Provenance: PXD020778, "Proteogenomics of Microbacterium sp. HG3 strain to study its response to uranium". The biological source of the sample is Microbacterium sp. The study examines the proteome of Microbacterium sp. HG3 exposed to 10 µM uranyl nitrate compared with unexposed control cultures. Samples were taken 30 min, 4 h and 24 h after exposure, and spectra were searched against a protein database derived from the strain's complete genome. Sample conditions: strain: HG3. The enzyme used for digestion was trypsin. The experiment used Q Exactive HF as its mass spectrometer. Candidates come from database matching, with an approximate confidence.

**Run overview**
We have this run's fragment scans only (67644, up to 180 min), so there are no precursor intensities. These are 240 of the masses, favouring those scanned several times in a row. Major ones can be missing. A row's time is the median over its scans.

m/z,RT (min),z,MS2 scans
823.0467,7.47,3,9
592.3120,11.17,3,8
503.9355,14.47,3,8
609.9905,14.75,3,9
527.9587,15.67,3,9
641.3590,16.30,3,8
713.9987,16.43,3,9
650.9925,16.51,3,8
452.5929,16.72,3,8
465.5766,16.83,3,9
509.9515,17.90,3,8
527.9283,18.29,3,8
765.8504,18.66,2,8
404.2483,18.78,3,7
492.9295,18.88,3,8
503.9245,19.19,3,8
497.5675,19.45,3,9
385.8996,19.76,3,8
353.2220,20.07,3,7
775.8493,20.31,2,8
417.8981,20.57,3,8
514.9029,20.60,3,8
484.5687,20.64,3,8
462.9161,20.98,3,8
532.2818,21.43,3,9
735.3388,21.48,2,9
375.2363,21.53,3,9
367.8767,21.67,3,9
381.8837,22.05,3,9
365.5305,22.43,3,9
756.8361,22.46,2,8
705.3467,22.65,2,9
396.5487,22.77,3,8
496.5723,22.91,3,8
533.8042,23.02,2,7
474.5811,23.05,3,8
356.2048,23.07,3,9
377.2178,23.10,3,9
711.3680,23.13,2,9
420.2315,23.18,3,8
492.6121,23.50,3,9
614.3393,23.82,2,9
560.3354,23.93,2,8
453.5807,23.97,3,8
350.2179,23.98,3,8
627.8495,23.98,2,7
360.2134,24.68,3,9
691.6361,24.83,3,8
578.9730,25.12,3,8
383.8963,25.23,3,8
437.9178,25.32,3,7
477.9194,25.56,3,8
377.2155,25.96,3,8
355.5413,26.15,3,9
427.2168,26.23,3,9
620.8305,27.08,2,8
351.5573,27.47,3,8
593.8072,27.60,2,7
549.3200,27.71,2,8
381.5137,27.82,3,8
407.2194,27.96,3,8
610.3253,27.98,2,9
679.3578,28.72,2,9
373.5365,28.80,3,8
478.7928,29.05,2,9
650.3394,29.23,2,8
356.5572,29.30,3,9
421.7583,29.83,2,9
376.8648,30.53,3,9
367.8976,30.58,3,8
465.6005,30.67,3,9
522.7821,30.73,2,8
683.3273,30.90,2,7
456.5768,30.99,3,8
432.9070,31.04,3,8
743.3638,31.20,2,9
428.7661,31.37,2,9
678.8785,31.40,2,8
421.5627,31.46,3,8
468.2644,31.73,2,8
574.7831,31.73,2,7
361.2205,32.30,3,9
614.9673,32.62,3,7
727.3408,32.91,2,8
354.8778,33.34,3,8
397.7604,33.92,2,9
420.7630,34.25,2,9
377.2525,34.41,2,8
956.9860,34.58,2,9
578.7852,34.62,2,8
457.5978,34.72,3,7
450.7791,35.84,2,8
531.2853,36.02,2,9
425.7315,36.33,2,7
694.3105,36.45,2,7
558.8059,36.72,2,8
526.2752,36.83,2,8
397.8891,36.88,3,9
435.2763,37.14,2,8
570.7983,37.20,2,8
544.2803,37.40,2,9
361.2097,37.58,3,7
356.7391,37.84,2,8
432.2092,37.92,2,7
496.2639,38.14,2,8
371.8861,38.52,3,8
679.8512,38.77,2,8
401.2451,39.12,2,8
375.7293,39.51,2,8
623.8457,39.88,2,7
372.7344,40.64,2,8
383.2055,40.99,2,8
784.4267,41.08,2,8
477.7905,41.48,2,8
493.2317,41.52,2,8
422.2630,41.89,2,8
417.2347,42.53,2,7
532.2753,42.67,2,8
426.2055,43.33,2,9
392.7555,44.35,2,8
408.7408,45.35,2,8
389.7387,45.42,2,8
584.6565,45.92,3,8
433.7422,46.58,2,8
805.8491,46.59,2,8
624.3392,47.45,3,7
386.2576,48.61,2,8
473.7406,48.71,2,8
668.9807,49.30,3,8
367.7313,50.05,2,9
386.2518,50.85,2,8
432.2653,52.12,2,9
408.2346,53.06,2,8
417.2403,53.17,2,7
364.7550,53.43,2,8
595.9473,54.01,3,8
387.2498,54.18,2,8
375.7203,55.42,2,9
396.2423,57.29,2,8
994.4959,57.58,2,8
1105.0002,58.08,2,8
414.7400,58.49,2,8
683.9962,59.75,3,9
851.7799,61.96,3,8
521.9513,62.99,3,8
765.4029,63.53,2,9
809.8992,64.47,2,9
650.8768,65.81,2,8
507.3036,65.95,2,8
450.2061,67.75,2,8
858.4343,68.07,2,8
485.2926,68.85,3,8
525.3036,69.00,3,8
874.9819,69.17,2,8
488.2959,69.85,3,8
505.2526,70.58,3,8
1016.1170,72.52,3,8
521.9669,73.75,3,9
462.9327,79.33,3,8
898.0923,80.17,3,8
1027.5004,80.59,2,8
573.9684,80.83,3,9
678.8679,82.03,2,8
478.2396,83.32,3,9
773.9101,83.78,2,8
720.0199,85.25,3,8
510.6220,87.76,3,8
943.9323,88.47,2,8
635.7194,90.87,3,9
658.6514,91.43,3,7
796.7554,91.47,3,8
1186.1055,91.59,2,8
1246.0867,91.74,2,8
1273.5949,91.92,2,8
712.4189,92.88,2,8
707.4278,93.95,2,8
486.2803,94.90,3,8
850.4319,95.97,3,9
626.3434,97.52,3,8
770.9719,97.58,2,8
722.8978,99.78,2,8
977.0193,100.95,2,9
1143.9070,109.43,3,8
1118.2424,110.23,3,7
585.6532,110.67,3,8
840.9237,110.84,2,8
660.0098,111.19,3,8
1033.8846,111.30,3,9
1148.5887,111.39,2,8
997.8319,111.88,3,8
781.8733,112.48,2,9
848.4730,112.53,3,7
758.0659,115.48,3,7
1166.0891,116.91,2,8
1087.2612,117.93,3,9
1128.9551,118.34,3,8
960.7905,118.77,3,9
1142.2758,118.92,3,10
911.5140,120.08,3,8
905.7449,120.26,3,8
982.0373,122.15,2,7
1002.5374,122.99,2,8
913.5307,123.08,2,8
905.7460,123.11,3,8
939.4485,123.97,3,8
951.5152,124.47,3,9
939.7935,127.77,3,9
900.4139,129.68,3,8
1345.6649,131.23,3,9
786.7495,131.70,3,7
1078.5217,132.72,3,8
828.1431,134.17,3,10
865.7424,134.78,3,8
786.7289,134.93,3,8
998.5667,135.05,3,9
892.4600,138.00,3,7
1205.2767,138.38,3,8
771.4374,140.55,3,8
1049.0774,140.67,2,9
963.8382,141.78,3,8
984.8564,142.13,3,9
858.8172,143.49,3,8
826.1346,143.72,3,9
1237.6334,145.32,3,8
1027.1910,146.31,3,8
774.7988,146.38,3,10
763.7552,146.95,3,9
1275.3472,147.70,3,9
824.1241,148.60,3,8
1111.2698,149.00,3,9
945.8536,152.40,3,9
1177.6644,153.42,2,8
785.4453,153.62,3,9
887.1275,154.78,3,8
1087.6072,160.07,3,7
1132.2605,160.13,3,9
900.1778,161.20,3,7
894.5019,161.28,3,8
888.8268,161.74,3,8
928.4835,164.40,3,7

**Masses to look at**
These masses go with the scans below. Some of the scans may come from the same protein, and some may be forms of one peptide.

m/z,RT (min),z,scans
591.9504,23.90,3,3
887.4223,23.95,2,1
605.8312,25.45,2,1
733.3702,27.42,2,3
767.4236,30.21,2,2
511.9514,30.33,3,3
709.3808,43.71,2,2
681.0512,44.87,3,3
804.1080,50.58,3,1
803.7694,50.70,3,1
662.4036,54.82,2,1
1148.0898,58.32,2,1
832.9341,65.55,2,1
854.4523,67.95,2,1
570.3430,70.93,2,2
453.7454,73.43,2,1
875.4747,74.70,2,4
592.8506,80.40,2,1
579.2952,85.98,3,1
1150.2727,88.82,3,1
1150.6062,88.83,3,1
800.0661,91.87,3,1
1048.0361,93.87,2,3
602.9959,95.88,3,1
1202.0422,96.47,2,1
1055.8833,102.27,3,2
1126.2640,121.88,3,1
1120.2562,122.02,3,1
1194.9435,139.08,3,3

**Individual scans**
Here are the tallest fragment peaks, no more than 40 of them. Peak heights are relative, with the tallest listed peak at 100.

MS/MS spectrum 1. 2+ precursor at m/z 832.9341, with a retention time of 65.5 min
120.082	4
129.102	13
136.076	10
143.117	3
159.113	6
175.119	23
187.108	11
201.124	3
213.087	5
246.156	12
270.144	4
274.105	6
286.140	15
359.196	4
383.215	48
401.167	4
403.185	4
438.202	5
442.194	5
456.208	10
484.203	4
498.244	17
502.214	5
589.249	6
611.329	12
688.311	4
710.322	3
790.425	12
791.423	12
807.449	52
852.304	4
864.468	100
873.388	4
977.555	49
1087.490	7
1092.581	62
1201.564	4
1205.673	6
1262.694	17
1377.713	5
Fragment annotation:
175.119,y1+
246.156,y2+
383.215,y3+
498.244,y4+
611.329,y5+
807.449,y7+
864.468,y8+
977.555,y9+
1092.581,y10+
1205.673,y11+
1262.694,y12+
1377.713,y13+
187.108,b2+
403.185,b4+
688.311,b7+
790.425,y7-NH3+
270.144,b3-H2O+
442.194,b5-H2O+
159.113,a2+
274.105,internal TDG
286.140,internal DGL
401.167,internal DGLD
791.423,y7-NH3+ iso1
Rank 1: VSTDGLDLGPVLDHAR (very high, 99%)

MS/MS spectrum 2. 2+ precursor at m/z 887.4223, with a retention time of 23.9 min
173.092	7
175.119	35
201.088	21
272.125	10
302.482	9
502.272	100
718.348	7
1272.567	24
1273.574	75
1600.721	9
Fragment annotation:
175.119,y1+
502.272,y4+
718.348,y6+
201.088,b2+
272.125,b3+
1272.567,b12+
173.092,a2+
Rank 1: AEAEADAERITDQAQR (high, 90%)

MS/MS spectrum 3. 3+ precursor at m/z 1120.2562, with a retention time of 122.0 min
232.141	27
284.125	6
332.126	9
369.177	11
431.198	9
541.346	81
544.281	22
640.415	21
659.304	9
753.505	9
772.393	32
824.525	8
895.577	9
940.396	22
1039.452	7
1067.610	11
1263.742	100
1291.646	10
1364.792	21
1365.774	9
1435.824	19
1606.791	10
Fragment annotation:
232.141,y2+
541.346,y5+
640.415,y6+
753.505,y7+
824.525,y8+
895.577,y9+
1067.610,y11+
1263.742,y13+
1364.792,y14+
1435.824,y15+
332.126,b3+
431.198,b4+
544.281,b5+
772.393,b7+
284.125,internal PAD
369.177,internal PVGD
Rank 1: AMEVLIDLPGASTENPADVATPVGDAALVPLVGR (high, 90%)

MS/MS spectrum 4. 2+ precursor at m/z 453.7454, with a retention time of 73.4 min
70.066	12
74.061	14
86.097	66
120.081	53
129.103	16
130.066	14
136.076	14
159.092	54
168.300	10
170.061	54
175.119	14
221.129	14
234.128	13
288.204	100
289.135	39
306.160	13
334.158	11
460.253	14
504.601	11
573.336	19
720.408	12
Fragment annotation:
175.119,y1+
288.204,y2+
460.253,y4+
573.336,y5+
720.408,y6+
334.158,b2+
306.160,a2+
86.097,immonium L/I
120.081,immonium F
159.092,immonium W
Rank 1: WFIGDIR (very high, 99%)

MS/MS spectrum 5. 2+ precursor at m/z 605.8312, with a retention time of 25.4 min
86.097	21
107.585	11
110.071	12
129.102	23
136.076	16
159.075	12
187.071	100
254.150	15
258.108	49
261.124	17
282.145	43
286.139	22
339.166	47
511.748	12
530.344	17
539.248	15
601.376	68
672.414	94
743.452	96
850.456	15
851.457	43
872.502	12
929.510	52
Fragment annotation:
530.344,y4+
601.376,y5+
672.414,y6+
743.452,y7+
872.502,y8+
929.510,y9+
282.145,b3+
339.166,b4+
539.248,b6+
129.102,y1-H2O+
254.150,a3+
159.075,internal GE-CO
187.071,internal GE
258.108,internal GEA
286.139,internal VGE
86.097,immonium L/I
Rank 1: (-17.03)-QAVGEAAANIRK (very high, 99%)
From: Large ribosomal subunit protein uL6 (rplF, A0AAJ5V9Y4, Microbacterium maritypicum)

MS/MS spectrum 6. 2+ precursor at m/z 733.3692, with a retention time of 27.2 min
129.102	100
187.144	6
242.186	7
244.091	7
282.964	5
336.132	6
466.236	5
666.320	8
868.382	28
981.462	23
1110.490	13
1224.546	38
Fragment annotation:
466.236,y4+
666.320,y6+
868.382,y8+
981.462,y9+
1224.546,y11+
242.186,b2+
244.091,internal NE
Rank 1: LKNELSDAEGYAR (very high, 99%)

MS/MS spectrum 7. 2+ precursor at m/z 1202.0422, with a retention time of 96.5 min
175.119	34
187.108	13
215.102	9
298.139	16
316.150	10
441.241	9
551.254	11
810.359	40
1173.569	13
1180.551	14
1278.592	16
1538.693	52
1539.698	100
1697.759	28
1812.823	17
Fragment annotation:
175.119,y1+
551.254,y4+
810.359,y6+
1180.551,y10+
1538.693,y13+
215.102,b2+
316.150,b3+
298.139,b3-H2O+
187.108,a2+
1539.698,y13+ iso1
Rank 1: DVTFQDGTPFNAEAVC(+57.02)VNFDR via the M+1 peak (moderate, 70%) or DVTFQDGTPFN(+0.98)AEAVC(+57.02)VNFDR (very low, 20%)
Either deamidation, or the instrument picked a heavier isotope.
From: ABC transporter substrate-binding protein (NMQ05_03915, A0ACD4B8U1, Microbacterium maritypicum)

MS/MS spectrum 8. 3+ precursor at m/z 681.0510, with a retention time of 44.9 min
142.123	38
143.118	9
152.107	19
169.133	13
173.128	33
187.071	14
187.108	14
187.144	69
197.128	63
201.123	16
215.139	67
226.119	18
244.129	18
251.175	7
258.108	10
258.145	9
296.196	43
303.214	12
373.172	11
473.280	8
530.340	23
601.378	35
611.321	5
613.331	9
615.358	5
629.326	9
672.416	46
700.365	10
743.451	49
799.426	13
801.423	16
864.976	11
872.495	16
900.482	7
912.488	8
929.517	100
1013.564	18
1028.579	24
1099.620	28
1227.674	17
Compared with scan 5, the neutral mass is about 830.48 Da heavier. The peaks in common include that scan's y4+, y5+, y6+, y7+, y8+ and y9+.
Fragment annotation:
303.214,y2+
530.340,y4+
601.378,y5+
672.416,y6+
743.451,y7+
872.495,y8+
929.517,y9+
1028.579,y10+
1099.620,y11+
1227.674,y12+
215.139,b2+
1013.564,b10+
912.488,y9-NH3+
197.128,b2-H2O+
296.196,b3-H2O+
187.144,a2+
173.128,internal TV-CO
187.071,internal GE
187.108,internal VS
201.123,internal TV
244.129,internal DK
258.108,internal GEA
258.145,internal SGI
373.172,internal SGID
Rank 1: LTVSGIDKQAVGEAAANIRK (very high, 99%)
From: Large ribosomal subunit protein uL6 (rplF, A0AAJ5V9Y4, Microbacterium maritypicum)

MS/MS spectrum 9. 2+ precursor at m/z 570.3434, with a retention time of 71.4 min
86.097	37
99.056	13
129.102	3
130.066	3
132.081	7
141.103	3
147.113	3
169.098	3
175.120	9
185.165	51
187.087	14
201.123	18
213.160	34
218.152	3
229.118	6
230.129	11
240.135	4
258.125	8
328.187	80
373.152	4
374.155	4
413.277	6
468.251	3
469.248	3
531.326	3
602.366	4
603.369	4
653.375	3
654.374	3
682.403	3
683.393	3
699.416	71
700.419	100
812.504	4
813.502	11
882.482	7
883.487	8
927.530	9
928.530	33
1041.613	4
Fragment annotation:
175.120,y1+
531.326,y5+
602.366,y6+
699.416,y7+
812.504,y8+
927.530,y9+
213.160,b2+
328.187,b3+
185.165,a2+
141.103,internal PA-CO
169.098,internal PA
201.123,internal LD-CO
229.118,internal LD
240.135,internal PAA
86.097,immonium L/I
Rank 1: VLDIPAALTAR (very high, 99%)

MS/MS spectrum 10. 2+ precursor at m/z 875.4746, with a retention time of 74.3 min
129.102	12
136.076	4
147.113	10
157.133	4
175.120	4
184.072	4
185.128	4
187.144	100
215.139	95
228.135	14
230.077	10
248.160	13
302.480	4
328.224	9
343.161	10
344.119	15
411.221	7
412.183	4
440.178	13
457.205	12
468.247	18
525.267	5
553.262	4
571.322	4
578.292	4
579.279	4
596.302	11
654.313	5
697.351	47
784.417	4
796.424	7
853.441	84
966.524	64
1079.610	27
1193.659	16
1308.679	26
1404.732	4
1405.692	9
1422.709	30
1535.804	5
Fragment annotation:
147.113,y1+
248.160,y2+
411.221,y3+
468.247,y4+
596.302,y5+
697.351,y6+
796.424,y7+
853.441,y8+
966.524,y9+
1079.610,y10+
1193.659,y11+
1308.679,y12+
1422.709,y13+
1535.804,y14+
215.139,b2+
328.224,b3+
784.417,b7+
129.102,y1-H2O+
578.292,y5-H2O+
579.279,y5-NH3+
1405.692,y13-NH3+
654.313,b6-NH3+
187.144,a2+
228.135,internal IN
230.077,internal NN(+0.98)
343.161,internal INN(+0.98)
344.119,internal NN(+0.98)N
457.205,internal INN(+0.98)N
136.076,immonium Y
Rank 1: TLINN(+0.98)NIIGVTQGYTK (high, 95%)
From: Large ribosomal subunit protein uL6 (rplF, A0AAJ5V9Y4, Microbacterium maritypicum)

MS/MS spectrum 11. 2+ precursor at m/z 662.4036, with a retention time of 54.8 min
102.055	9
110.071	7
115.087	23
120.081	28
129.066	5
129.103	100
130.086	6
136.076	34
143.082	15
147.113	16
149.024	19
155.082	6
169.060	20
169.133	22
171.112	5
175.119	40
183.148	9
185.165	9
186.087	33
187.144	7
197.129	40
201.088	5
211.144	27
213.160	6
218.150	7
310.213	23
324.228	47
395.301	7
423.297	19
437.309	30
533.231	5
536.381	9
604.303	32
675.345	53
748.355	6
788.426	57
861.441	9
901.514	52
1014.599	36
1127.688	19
Fragment annotation:
175.119,y1+
604.303,y5+
675.345,y6+
788.426,y7+
901.514,y8+
1014.599,y9+
1127.688,y10+
197.129,b2+
310.213,b3+
423.297,b4+
536.381,b5+
169.133,a2+
395.301,a4+
129.066,internal AG
183.148,internal PL-CO
211.144,internal PL
324.228,internal PLL
102.055,immonium E
Rank 1: VPLLLIAGEKDR (very high, 99%)

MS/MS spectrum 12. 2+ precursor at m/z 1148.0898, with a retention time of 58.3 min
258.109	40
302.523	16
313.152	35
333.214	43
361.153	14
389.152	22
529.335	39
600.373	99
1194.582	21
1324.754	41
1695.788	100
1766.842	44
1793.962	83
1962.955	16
Fragment annotation:
333.214,y3+
529.335,y5+
600.373,y6+
1324.754,y13+
1793.962,y17+
258.109,b3+
389.152,b4+
1695.788,b16+
1766.842,b17+
1962.955,b19+
361.153,a4+
Rank 1: AEGMLPEQDGSRVPLDAPVSVK (high, 90%)

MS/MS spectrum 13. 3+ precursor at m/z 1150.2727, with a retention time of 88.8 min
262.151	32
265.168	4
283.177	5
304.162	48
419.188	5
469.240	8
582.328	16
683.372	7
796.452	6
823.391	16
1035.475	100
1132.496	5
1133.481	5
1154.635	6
Fragment annotation:
304.162,y2+
419.188,y3+
283.177,b3+
469.240,b5+
582.328,b6+
683.372,b7+
796.452,b8+
1154.635,b12+
265.168,b3-H2O+
Rank 1: GPKGELTLTVASPIEVAVEENQVLVSRPDDER via the M+1 peak (high, 85%) or anything else (very low, 15%)
From: Large ribosomal subunit protein uL6 (rplF, A0AAJ5V9Y4, Microbacterium maritypicum)

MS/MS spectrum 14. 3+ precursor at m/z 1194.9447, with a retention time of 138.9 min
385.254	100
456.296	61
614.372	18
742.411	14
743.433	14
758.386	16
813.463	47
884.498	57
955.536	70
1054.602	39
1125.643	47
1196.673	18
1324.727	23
Fragment annotation:
385.254,y3+
456.296,y4+
614.372,y6+
742.411,y7+
813.463,y8+
884.498,y9+
955.536,y10+
1054.602,y11+
1125.643,y12+
1196.673,y13+
1324.727,y14+
Rank 1: GAEVADELGGLFVAADVTNAEEVQAAVAAAQSAAPLR via the M+1 peak (high, 85%) or anything else (very low, 15%)

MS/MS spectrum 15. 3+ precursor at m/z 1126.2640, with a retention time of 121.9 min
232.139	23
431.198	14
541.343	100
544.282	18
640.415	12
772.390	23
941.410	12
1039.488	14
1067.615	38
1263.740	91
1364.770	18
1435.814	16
Fragment annotation:
232.139,y2+
541.343,y5+
640.415,y6+
1067.615,y11+
1263.740,y13+
1364.770,y14+
1435.814,y15+
431.198,b4+
544.282,b5+
772.390,b7+
Rank 1: AMEVLIDLP(+15.99)GASTENPADVATPVGDAALVPLVGR via the M+2 peak (high, 85%) or AMEVLIDLPGASTENP(+15.99)ADVATPVGDAALVPLVGR via the M+2 peak (very low, 5%)
The doubt is over which residue is modified.

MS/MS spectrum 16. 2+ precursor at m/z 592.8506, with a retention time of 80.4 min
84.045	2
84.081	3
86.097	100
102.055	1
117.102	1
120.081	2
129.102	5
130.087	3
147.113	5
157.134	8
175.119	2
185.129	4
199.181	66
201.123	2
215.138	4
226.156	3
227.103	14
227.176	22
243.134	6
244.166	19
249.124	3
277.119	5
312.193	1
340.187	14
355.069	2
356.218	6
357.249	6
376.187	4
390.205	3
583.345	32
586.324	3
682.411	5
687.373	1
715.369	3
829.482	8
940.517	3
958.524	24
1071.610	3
Fragment annotation:
147.113,y1+
244.166,y2+
357.249,y3+
583.345,y5+
682.411,y6+
829.482,y7+
958.524,y8+
1071.610,y9+
227.176,b2+
356.218,b3+
129.102,y1-H2O+
130.087,y1-NH3+
226.156,y2-H2O+
940.517,y8-H2O+
199.181,a2+
215.138,internal IE-CO
227.103,internal PE
243.134,internal IE
249.124,internal EF-CO
277.119,internal EF
340.187,internal PEL
376.187,internal EFV
390.205,internal IEF
84.045,immonium E-H2O
84.081,immonium K-NH3
86.097,immonium L/I
102.055,immonium E
120.081,immonium F
Rank 1: IIEFVPELPK (very high, 99%)
From: AMP-binding protein (F6W70_00250, A0AAD3ZYF5, Microbacterium maritypicum)

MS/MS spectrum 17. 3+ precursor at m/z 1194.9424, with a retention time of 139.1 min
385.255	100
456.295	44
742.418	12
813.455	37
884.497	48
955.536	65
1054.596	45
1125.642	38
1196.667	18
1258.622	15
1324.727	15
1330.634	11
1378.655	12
Fragment annotation:
385.255,y3+
456.295,y4+
742.418,y7+
813.455,y8+
884.497,y9+
955.536,y10+
1054.596,y11+
1125.642,y12+
1196.667,y13+
1324.727,y14+
1258.622,b13+
Rank 1: GAEVADELGGLFVAADVTNAEEVQAAVAAAQSAAPLR via the M+1 peak (moderate, 80%) or GAEVADELGGLFVAADVTN(+0.98)AEEVQAAVAAAQSAAPLR (very low, 10%)
Either deamidation, or the instrument picked a heavier isotope.

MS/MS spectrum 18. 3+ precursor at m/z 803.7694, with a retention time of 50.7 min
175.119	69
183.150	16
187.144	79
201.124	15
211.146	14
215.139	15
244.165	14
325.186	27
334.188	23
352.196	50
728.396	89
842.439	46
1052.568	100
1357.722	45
Fragment annotation:
175.119,y1+
728.396,y6+
842.439,y7+
1052.568,y9+
215.139,b2+
352.196,b3+
1357.722,b13+
334.188,b3-H2O+
187.144,a2+
183.150,internal PL-CO
211.146,internal PL
325.186,internal PLN
Rank 1: LTHPPRELVGAGEPLNPEVIDR (high, 90%)
From: AMP-binding protein (F6W70_00250, A0AAD3ZYF5, Microbacterium maritypicum)

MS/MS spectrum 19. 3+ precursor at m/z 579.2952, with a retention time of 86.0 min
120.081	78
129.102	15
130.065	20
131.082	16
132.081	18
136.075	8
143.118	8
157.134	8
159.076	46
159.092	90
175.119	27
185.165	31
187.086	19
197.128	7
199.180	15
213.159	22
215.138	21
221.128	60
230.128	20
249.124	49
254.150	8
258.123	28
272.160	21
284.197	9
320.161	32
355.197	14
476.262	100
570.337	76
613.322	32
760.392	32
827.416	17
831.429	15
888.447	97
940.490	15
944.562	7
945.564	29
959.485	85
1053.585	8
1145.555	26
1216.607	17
Fragment annotation:
175.119,y1+
476.262,y4+
613.322,y5+
760.392,y6+
831.429,y7+
888.447,y8+
959.485,y9+
1145.555,y10+
1216.607,y11+
159.076,b2+
272.160,b3+
254.150,b3-H2O+
355.197,b4-H2O+
131.082,a2+
197.128,internal IT-H2O
215.138,internal IT
221.128,internal TF-CO
230.128,internal AW-CO
249.124,internal TF
258.123,internal AW
320.161,internal TFA
120.081,immonium F
159.092,immonium W
Rank 1: TGITFAWAGAFHPGFR (very high, 99%)

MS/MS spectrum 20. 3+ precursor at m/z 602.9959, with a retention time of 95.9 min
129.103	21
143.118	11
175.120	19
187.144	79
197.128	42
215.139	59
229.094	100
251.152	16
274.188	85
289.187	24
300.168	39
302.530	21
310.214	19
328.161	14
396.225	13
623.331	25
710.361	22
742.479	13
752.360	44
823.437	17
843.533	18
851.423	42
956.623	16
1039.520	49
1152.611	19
Fragment annotation:
175.120,y1+
274.188,y2+
623.331,y5+
710.361,y6+
823.437,y7+
1039.520,y9+
1152.611,y10+
229.094,b3+
328.161,b4+
300.168,a4+
187.144,internal LT-CO
197.128,internal LT-H2O
215.139,internal LT
Rank 1: GGNVLTLLSELSPHDVR (very high, 99%)
From: IclR family transcriptional regulator (PWF71_11645, A0AAJ5SI93, Microbacterium maritypicum)

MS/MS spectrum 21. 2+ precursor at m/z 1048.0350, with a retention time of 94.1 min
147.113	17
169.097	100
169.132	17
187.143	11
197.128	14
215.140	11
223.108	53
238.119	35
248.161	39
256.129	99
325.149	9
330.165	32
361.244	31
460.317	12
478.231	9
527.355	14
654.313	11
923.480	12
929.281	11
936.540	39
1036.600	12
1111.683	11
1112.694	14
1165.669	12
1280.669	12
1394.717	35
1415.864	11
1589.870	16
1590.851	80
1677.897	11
Fragment annotation:
147.113,y1+
248.161,y2+
361.244,y3+
460.317,y4+
936.540,y8+
1589.870,y14+
223.108,a2+
238.119,internal PAS-H2O
256.129,internal PAS
330.165,internal TDI
654.313,internal PVNDEV
Rank 1: SYPASPVNDEVFTDIVLTK (high, 90%)
From: ABC transporter substrate-binding protein (NMQ05_03915, A0ACD4B8U1, Microbacterium maritypicum)

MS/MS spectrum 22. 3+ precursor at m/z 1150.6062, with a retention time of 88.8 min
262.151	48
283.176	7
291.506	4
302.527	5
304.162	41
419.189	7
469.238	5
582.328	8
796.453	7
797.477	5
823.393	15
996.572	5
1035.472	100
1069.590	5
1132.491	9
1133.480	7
Fragment annotation:
304.162,y2+
419.189,y3+
283.176,b3+
469.238,b5+
582.328,b6+
796.453,b8+
996.572,b10+
Rank 1: GPKGELTLTVASPIEVAVEENQVLVSRPDDER via the M+2 peak (low, 55%) or anything else (low, 45%)
From: Large ribosomal subunit protein uL6 (rplF, A0AAJ5V9Y4, Microbacterium maritypicum), if the peptide is right

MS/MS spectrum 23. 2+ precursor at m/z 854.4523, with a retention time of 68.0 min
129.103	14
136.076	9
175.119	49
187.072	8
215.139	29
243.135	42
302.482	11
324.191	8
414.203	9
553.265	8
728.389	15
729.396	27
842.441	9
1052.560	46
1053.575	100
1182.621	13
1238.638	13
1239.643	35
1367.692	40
Relative to scan 18, the neutral mass is about 701.40 Da lighter. Shared peaks include that scan's y1+, y6+, y7+ and y9+.
Fragment annotation:
175.119,y1+
728.389,y6+
842.441,y7+
1052.560,y9+
1238.638,y11+
243.135,b2+
324.191,b3-H2O+
215.139,a2+
187.072,internal GE
Rank 1: ELVGAGEPLNPEVIDR (high, 90%)
From: AMP-binding protein (F6W70_00250, A0AAD3ZYF5, Microbacterium maritypicum)

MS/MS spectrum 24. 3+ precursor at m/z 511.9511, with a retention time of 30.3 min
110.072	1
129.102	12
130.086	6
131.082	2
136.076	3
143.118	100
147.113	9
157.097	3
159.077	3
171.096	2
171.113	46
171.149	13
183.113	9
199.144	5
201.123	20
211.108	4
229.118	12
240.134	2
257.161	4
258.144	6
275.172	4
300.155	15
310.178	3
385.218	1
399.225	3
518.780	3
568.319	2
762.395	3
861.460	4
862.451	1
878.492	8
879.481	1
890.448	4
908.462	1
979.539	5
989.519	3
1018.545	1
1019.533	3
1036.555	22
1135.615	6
Fragment annotation:
147.113,y1+
275.172,y2+
878.492,y7+
979.539,y8+
1036.555,y9+
518.780,y9++
1135.615,y10+
568.319,y10++
171.113,b2+
300.155,b3+
399.225,b4+
129.102,y1-H2O+
130.086,y1-NH3+
257.161,y2-H2O+
258.144,y2-NH3+
385.218,y3-H2O+
861.460,y7-NH3+
1018.545,y9-H2O+
1019.533,y9-NH3+
143.118,a2+
131.082,internal GT-CO
157.097,internal VG
159.077,internal GT
171.149,internal VV-CO
199.144,internal VV
201.123,internal EV-CO
211.108,internal EV-H2O
229.118,internal EV
136.076,immonium Y
Rank 1: GLEVVGTGYRVQQK (very high, 99%)
From: Large ribosomal subunit protein uL6 (rplF, A0AAJ5V9Y4, Microbacterium maritypicum)

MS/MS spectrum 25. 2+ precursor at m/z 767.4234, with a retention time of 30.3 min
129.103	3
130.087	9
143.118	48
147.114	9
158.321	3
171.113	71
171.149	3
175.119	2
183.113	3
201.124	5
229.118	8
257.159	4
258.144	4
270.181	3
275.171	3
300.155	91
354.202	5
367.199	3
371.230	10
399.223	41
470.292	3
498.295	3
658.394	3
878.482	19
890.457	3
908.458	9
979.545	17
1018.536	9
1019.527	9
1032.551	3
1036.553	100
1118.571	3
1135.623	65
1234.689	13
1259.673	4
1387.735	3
The same neutral mass as scan 24, in a different charge state and at about the same time. Shared peaks include scan 24's b2+, b3+, b4+, y1+, y2+, y7+, y9+ and y10+.
Fragment annotation:
147.114,y1+
275.171,y2+
658.394,y5+
878.482,y7+
1036.553,y9+
1135.623,y10+
1234.689,y11+
171.113,b2+
300.155,b3+
399.223,b4+
498.295,b5+
1032.551,b10+
1259.673,b12+
1387.735,b13+
129.103,y1-H2O+
130.087,y1-NH3+
257.159,y2-H2O+
258.144,y2-NH3+
1018.536,y9-H2O+
1019.527,y9-NH3+
143.118,a2+
371.230,a4+
201.124,internal EV-CO
229.118,internal EV
Rank 1: GLEVVGTGYRVQQK (very high, 99%)
From: Large ribosomal subunit protein uL6 (rplF, A0AAJ5V9Y4, Microbacterium maritypicum)

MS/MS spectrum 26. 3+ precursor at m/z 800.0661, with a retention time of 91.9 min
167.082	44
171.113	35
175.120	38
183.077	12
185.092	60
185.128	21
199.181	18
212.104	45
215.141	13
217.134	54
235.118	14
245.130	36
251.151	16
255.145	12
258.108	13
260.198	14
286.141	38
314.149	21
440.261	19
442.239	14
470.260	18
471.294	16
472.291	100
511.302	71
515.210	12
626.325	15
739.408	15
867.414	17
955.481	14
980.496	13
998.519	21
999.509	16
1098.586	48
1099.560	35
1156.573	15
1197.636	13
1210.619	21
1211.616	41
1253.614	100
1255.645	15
Fragment annotation:
175.120,y1+
440.261,y4+
511.302,y5+
626.325,y6+
739.408,y7+
955.481,y9+
1156.573,y12+
1253.614,y13+
251.151,b2+
998.519,b8+
255.145,y2-NH3+
867.414,b7-H2O+
980.496,b8-H2O+
212.104,internal PGG
515.210,internal PGGSTD
Rank 1: LHEFAWTLFPGGSTDLDAPAPR (high, 90%)

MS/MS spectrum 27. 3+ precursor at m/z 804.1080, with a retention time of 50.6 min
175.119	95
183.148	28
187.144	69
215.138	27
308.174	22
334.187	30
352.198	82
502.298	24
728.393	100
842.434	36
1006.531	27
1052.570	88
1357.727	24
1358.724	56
Fragment annotation:
175.119,y1+
502.298,y4+
728.393,y6+
842.434,y7+
1052.570,y9+
215.138,b2+
352.198,b3+
1357.727,b13+
334.187,b3-H2O+
187.144,a2+
1358.724,b13+ iso1
Rank 1: LTHPPRELVGAGEPLNPEVIDR via the M+1 peak (high, 90%)
From: AMP-binding protein (F6W70_00250, A0AAD3ZYF5, Microbacterium maritypicum)

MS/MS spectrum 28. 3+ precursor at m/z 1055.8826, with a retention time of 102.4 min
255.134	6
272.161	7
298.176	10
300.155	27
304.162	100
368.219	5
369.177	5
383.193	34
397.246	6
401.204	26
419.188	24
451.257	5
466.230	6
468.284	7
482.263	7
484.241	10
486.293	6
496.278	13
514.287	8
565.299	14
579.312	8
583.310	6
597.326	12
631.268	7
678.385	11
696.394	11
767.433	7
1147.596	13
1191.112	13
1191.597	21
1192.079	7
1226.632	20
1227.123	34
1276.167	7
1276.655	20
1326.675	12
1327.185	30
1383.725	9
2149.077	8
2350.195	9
Fragment annotation:
304.162,y2+
419.188,y3+
631.268,y5+
1147.596,y20++
1191.112,y21++
1226.632,y22++
1276.167,y23++
1326.675,y24++
300.155,b3+
401.204,b4+
514.287,b5+
383.193,b4-H2O+
496.278,b5-H2O+
597.326,b6-H2O+
696.394,b7-H2O+
767.433,b8-H2O+
272.161,a3+
486.293,a5+
298.176,internal SPI
1227.123,y22++ iso1
1327.185,y24++ iso1
Rank 1: GELTLTVASPIEVAVEENQVLVSRPDDER (high, 90%)
From: Large ribosomal subunit protein uL6 (rplF, A0AAJ5V9Y4, Microbacterium maritypicum)

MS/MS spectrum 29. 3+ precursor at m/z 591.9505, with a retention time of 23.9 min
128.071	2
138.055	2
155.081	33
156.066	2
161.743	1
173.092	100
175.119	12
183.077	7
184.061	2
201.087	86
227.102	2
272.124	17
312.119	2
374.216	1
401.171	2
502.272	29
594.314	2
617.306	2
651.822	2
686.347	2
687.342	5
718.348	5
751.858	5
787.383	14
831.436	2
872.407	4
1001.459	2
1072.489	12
The same neutral mass as scan 2, in a different charge state and at about the same time. Recurring here: that scan's b2+, b3+, y1+, y4+ and y6+.
Fragment annotation:
175.119,y1+
374.216,y3+
502.272,y4+
617.306,y5+
718.348,y6+
831.436,y7+
594.314,y10++
651.822,y11++
687.342,y12++
751.858,y13++
787.383,y14++
201.087,b2+
272.124,b3+
401.171,b4+
183.077,b2-H2O+
173.092,a2+
Rank 1: AEAEADAERITDQAQR (very high, 99%)

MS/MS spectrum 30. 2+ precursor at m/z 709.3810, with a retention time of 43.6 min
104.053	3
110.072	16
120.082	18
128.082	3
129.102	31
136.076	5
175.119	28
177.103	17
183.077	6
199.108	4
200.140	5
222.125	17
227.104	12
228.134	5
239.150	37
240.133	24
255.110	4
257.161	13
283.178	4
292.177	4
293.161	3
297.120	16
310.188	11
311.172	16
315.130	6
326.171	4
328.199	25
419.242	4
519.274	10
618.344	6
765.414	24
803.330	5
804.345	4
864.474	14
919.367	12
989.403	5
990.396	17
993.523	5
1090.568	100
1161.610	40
Fragment annotation:
175.119,y1+
519.274,y5+
618.344,y6+
765.414,y7+
864.474,y8+
993.523,y9+
1090.568,y10+
1161.610,y11+
257.161,b2+
328.199,b3+
239.150,b2-H2O+
240.133,b2-NH3+
310.188,b3-H2O+
311.172,b3-NH3+
199.108,internal PE-CO
200.140,internal KA
227.104,internal PE
326.171,internal PEV
104.053,immonium M
120.082,immonium F
Rank 1: QKAPEVFVAMAAR (high, 90%)

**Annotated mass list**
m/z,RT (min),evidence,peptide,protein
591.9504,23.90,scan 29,AEAEADAERITDQAQR,-
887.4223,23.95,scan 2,AEAEADAERITDQAQR,-
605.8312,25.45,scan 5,(-17.03)-QAVGEAAANIRK,rplF
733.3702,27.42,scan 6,LKNELSDAEGYAR,-
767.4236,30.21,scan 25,GLEVVGTGYRVQQK,rplF
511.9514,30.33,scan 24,GLEVVGTGYRVQQK,rplF
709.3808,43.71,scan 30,QKAPEVFVAMAAR,-
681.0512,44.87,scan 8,LTVSGIDKQAVGEAAANIRK,rplF
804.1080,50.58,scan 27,LTHPPRELVGAGEPLNPEVIDR via the M+1 peak,AMP-binding protein (A0AAD3ZYF5)
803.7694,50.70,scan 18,LTHPPRELVGAGEPLNPEVIDR,AMP-binding protein (A0AAD3ZYF5)
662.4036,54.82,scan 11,VPLLLIAGEKDR,-
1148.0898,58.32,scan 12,AEGMLPEQDGSRVPLDAPVSVK,-
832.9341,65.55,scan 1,VSTDGLDLGPVLDHAR,-
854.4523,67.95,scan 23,ELVGAGEPLNPEVIDR,AMP-binding protein (A0AAD3ZYF5)
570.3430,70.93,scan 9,VLDIPAALTAR,-
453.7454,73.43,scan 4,WFIGDIR,-
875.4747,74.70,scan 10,TLINN(+0.98)NIIGVTQGYTK,rplF
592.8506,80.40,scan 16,IIEFVPELPK,AMP-binding protein (A0AAD3ZYF5)
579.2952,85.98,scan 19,TGITFAWAGAFHPGFR,-
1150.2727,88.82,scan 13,GPKGELTLTVASPIEVAVEENQVLVSRPDDER via the M+1 peak,rplF
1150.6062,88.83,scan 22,GPKGELTLTVASPIEVAVEENQVLVSRPDDER via the M+2 peak (uncertain),"rplF, if the peptide is right"
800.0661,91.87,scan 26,LHEFAWTLFPGGSTDLDAPAPR,-
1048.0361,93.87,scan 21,SYPASPVNDEVFTDIVLTK,ABC transporter substrate-binding protein (A0ACD4B8U1)
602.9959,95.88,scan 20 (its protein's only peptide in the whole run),GGNVLTLLSELSPHDVR,IclR family transcriptional regulator (A0AAJ5SI93) (rests on one peptide)
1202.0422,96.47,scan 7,DVTFQDGTPFNAEAVC(+57.02)VNFDR via the M+1 peak (uncertain),ABC transporter substrate-binding protein (A0ACD4B8U1)
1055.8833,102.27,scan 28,GELTLTVASPIEVAVEENQVLVSRPDDER,rplF
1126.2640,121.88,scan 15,AMEVLIDLP(+15.99)GASTENPADVATPVGDAALVPLVGR via the M+2 peak (site uncertain),-
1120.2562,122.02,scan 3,AMEVLIDLPGASTENPADVATPVGDAALVPLVGR,-
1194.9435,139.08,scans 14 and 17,GAEVADELGGLFVAADVTNAEEVQAAVAAAQSAAPLR via the M+1 peak,-

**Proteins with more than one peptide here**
- Scans 5, 8, 10, 13, 24, 25 and 28: 6 peptides of Large ribosomal subunit protein uL6 (rplF, A0AAJ5V9Y4, Microbacterium maritypicum). These scans cover residues 28-59, 70-99 and 131-150 of its 178 residues. Scan 22 may belong here too.
- Scans 7 and 21: 2 peptides of ABC transporter substrate-binding protein (NMQ05_03915, A0ACD4B8U1, Microbacterium maritypicum). These scans cover residues 113-133 and 539-557 of its 557 residues.
- Scans 16, 18, 23 and 27: 3 peptides of AMP-binding protein (F6W70_00250, A0AAD3ZYF5, Microbacterium maritypicum). These scans cover residues 323-344 and 536-545 of its 579 residues.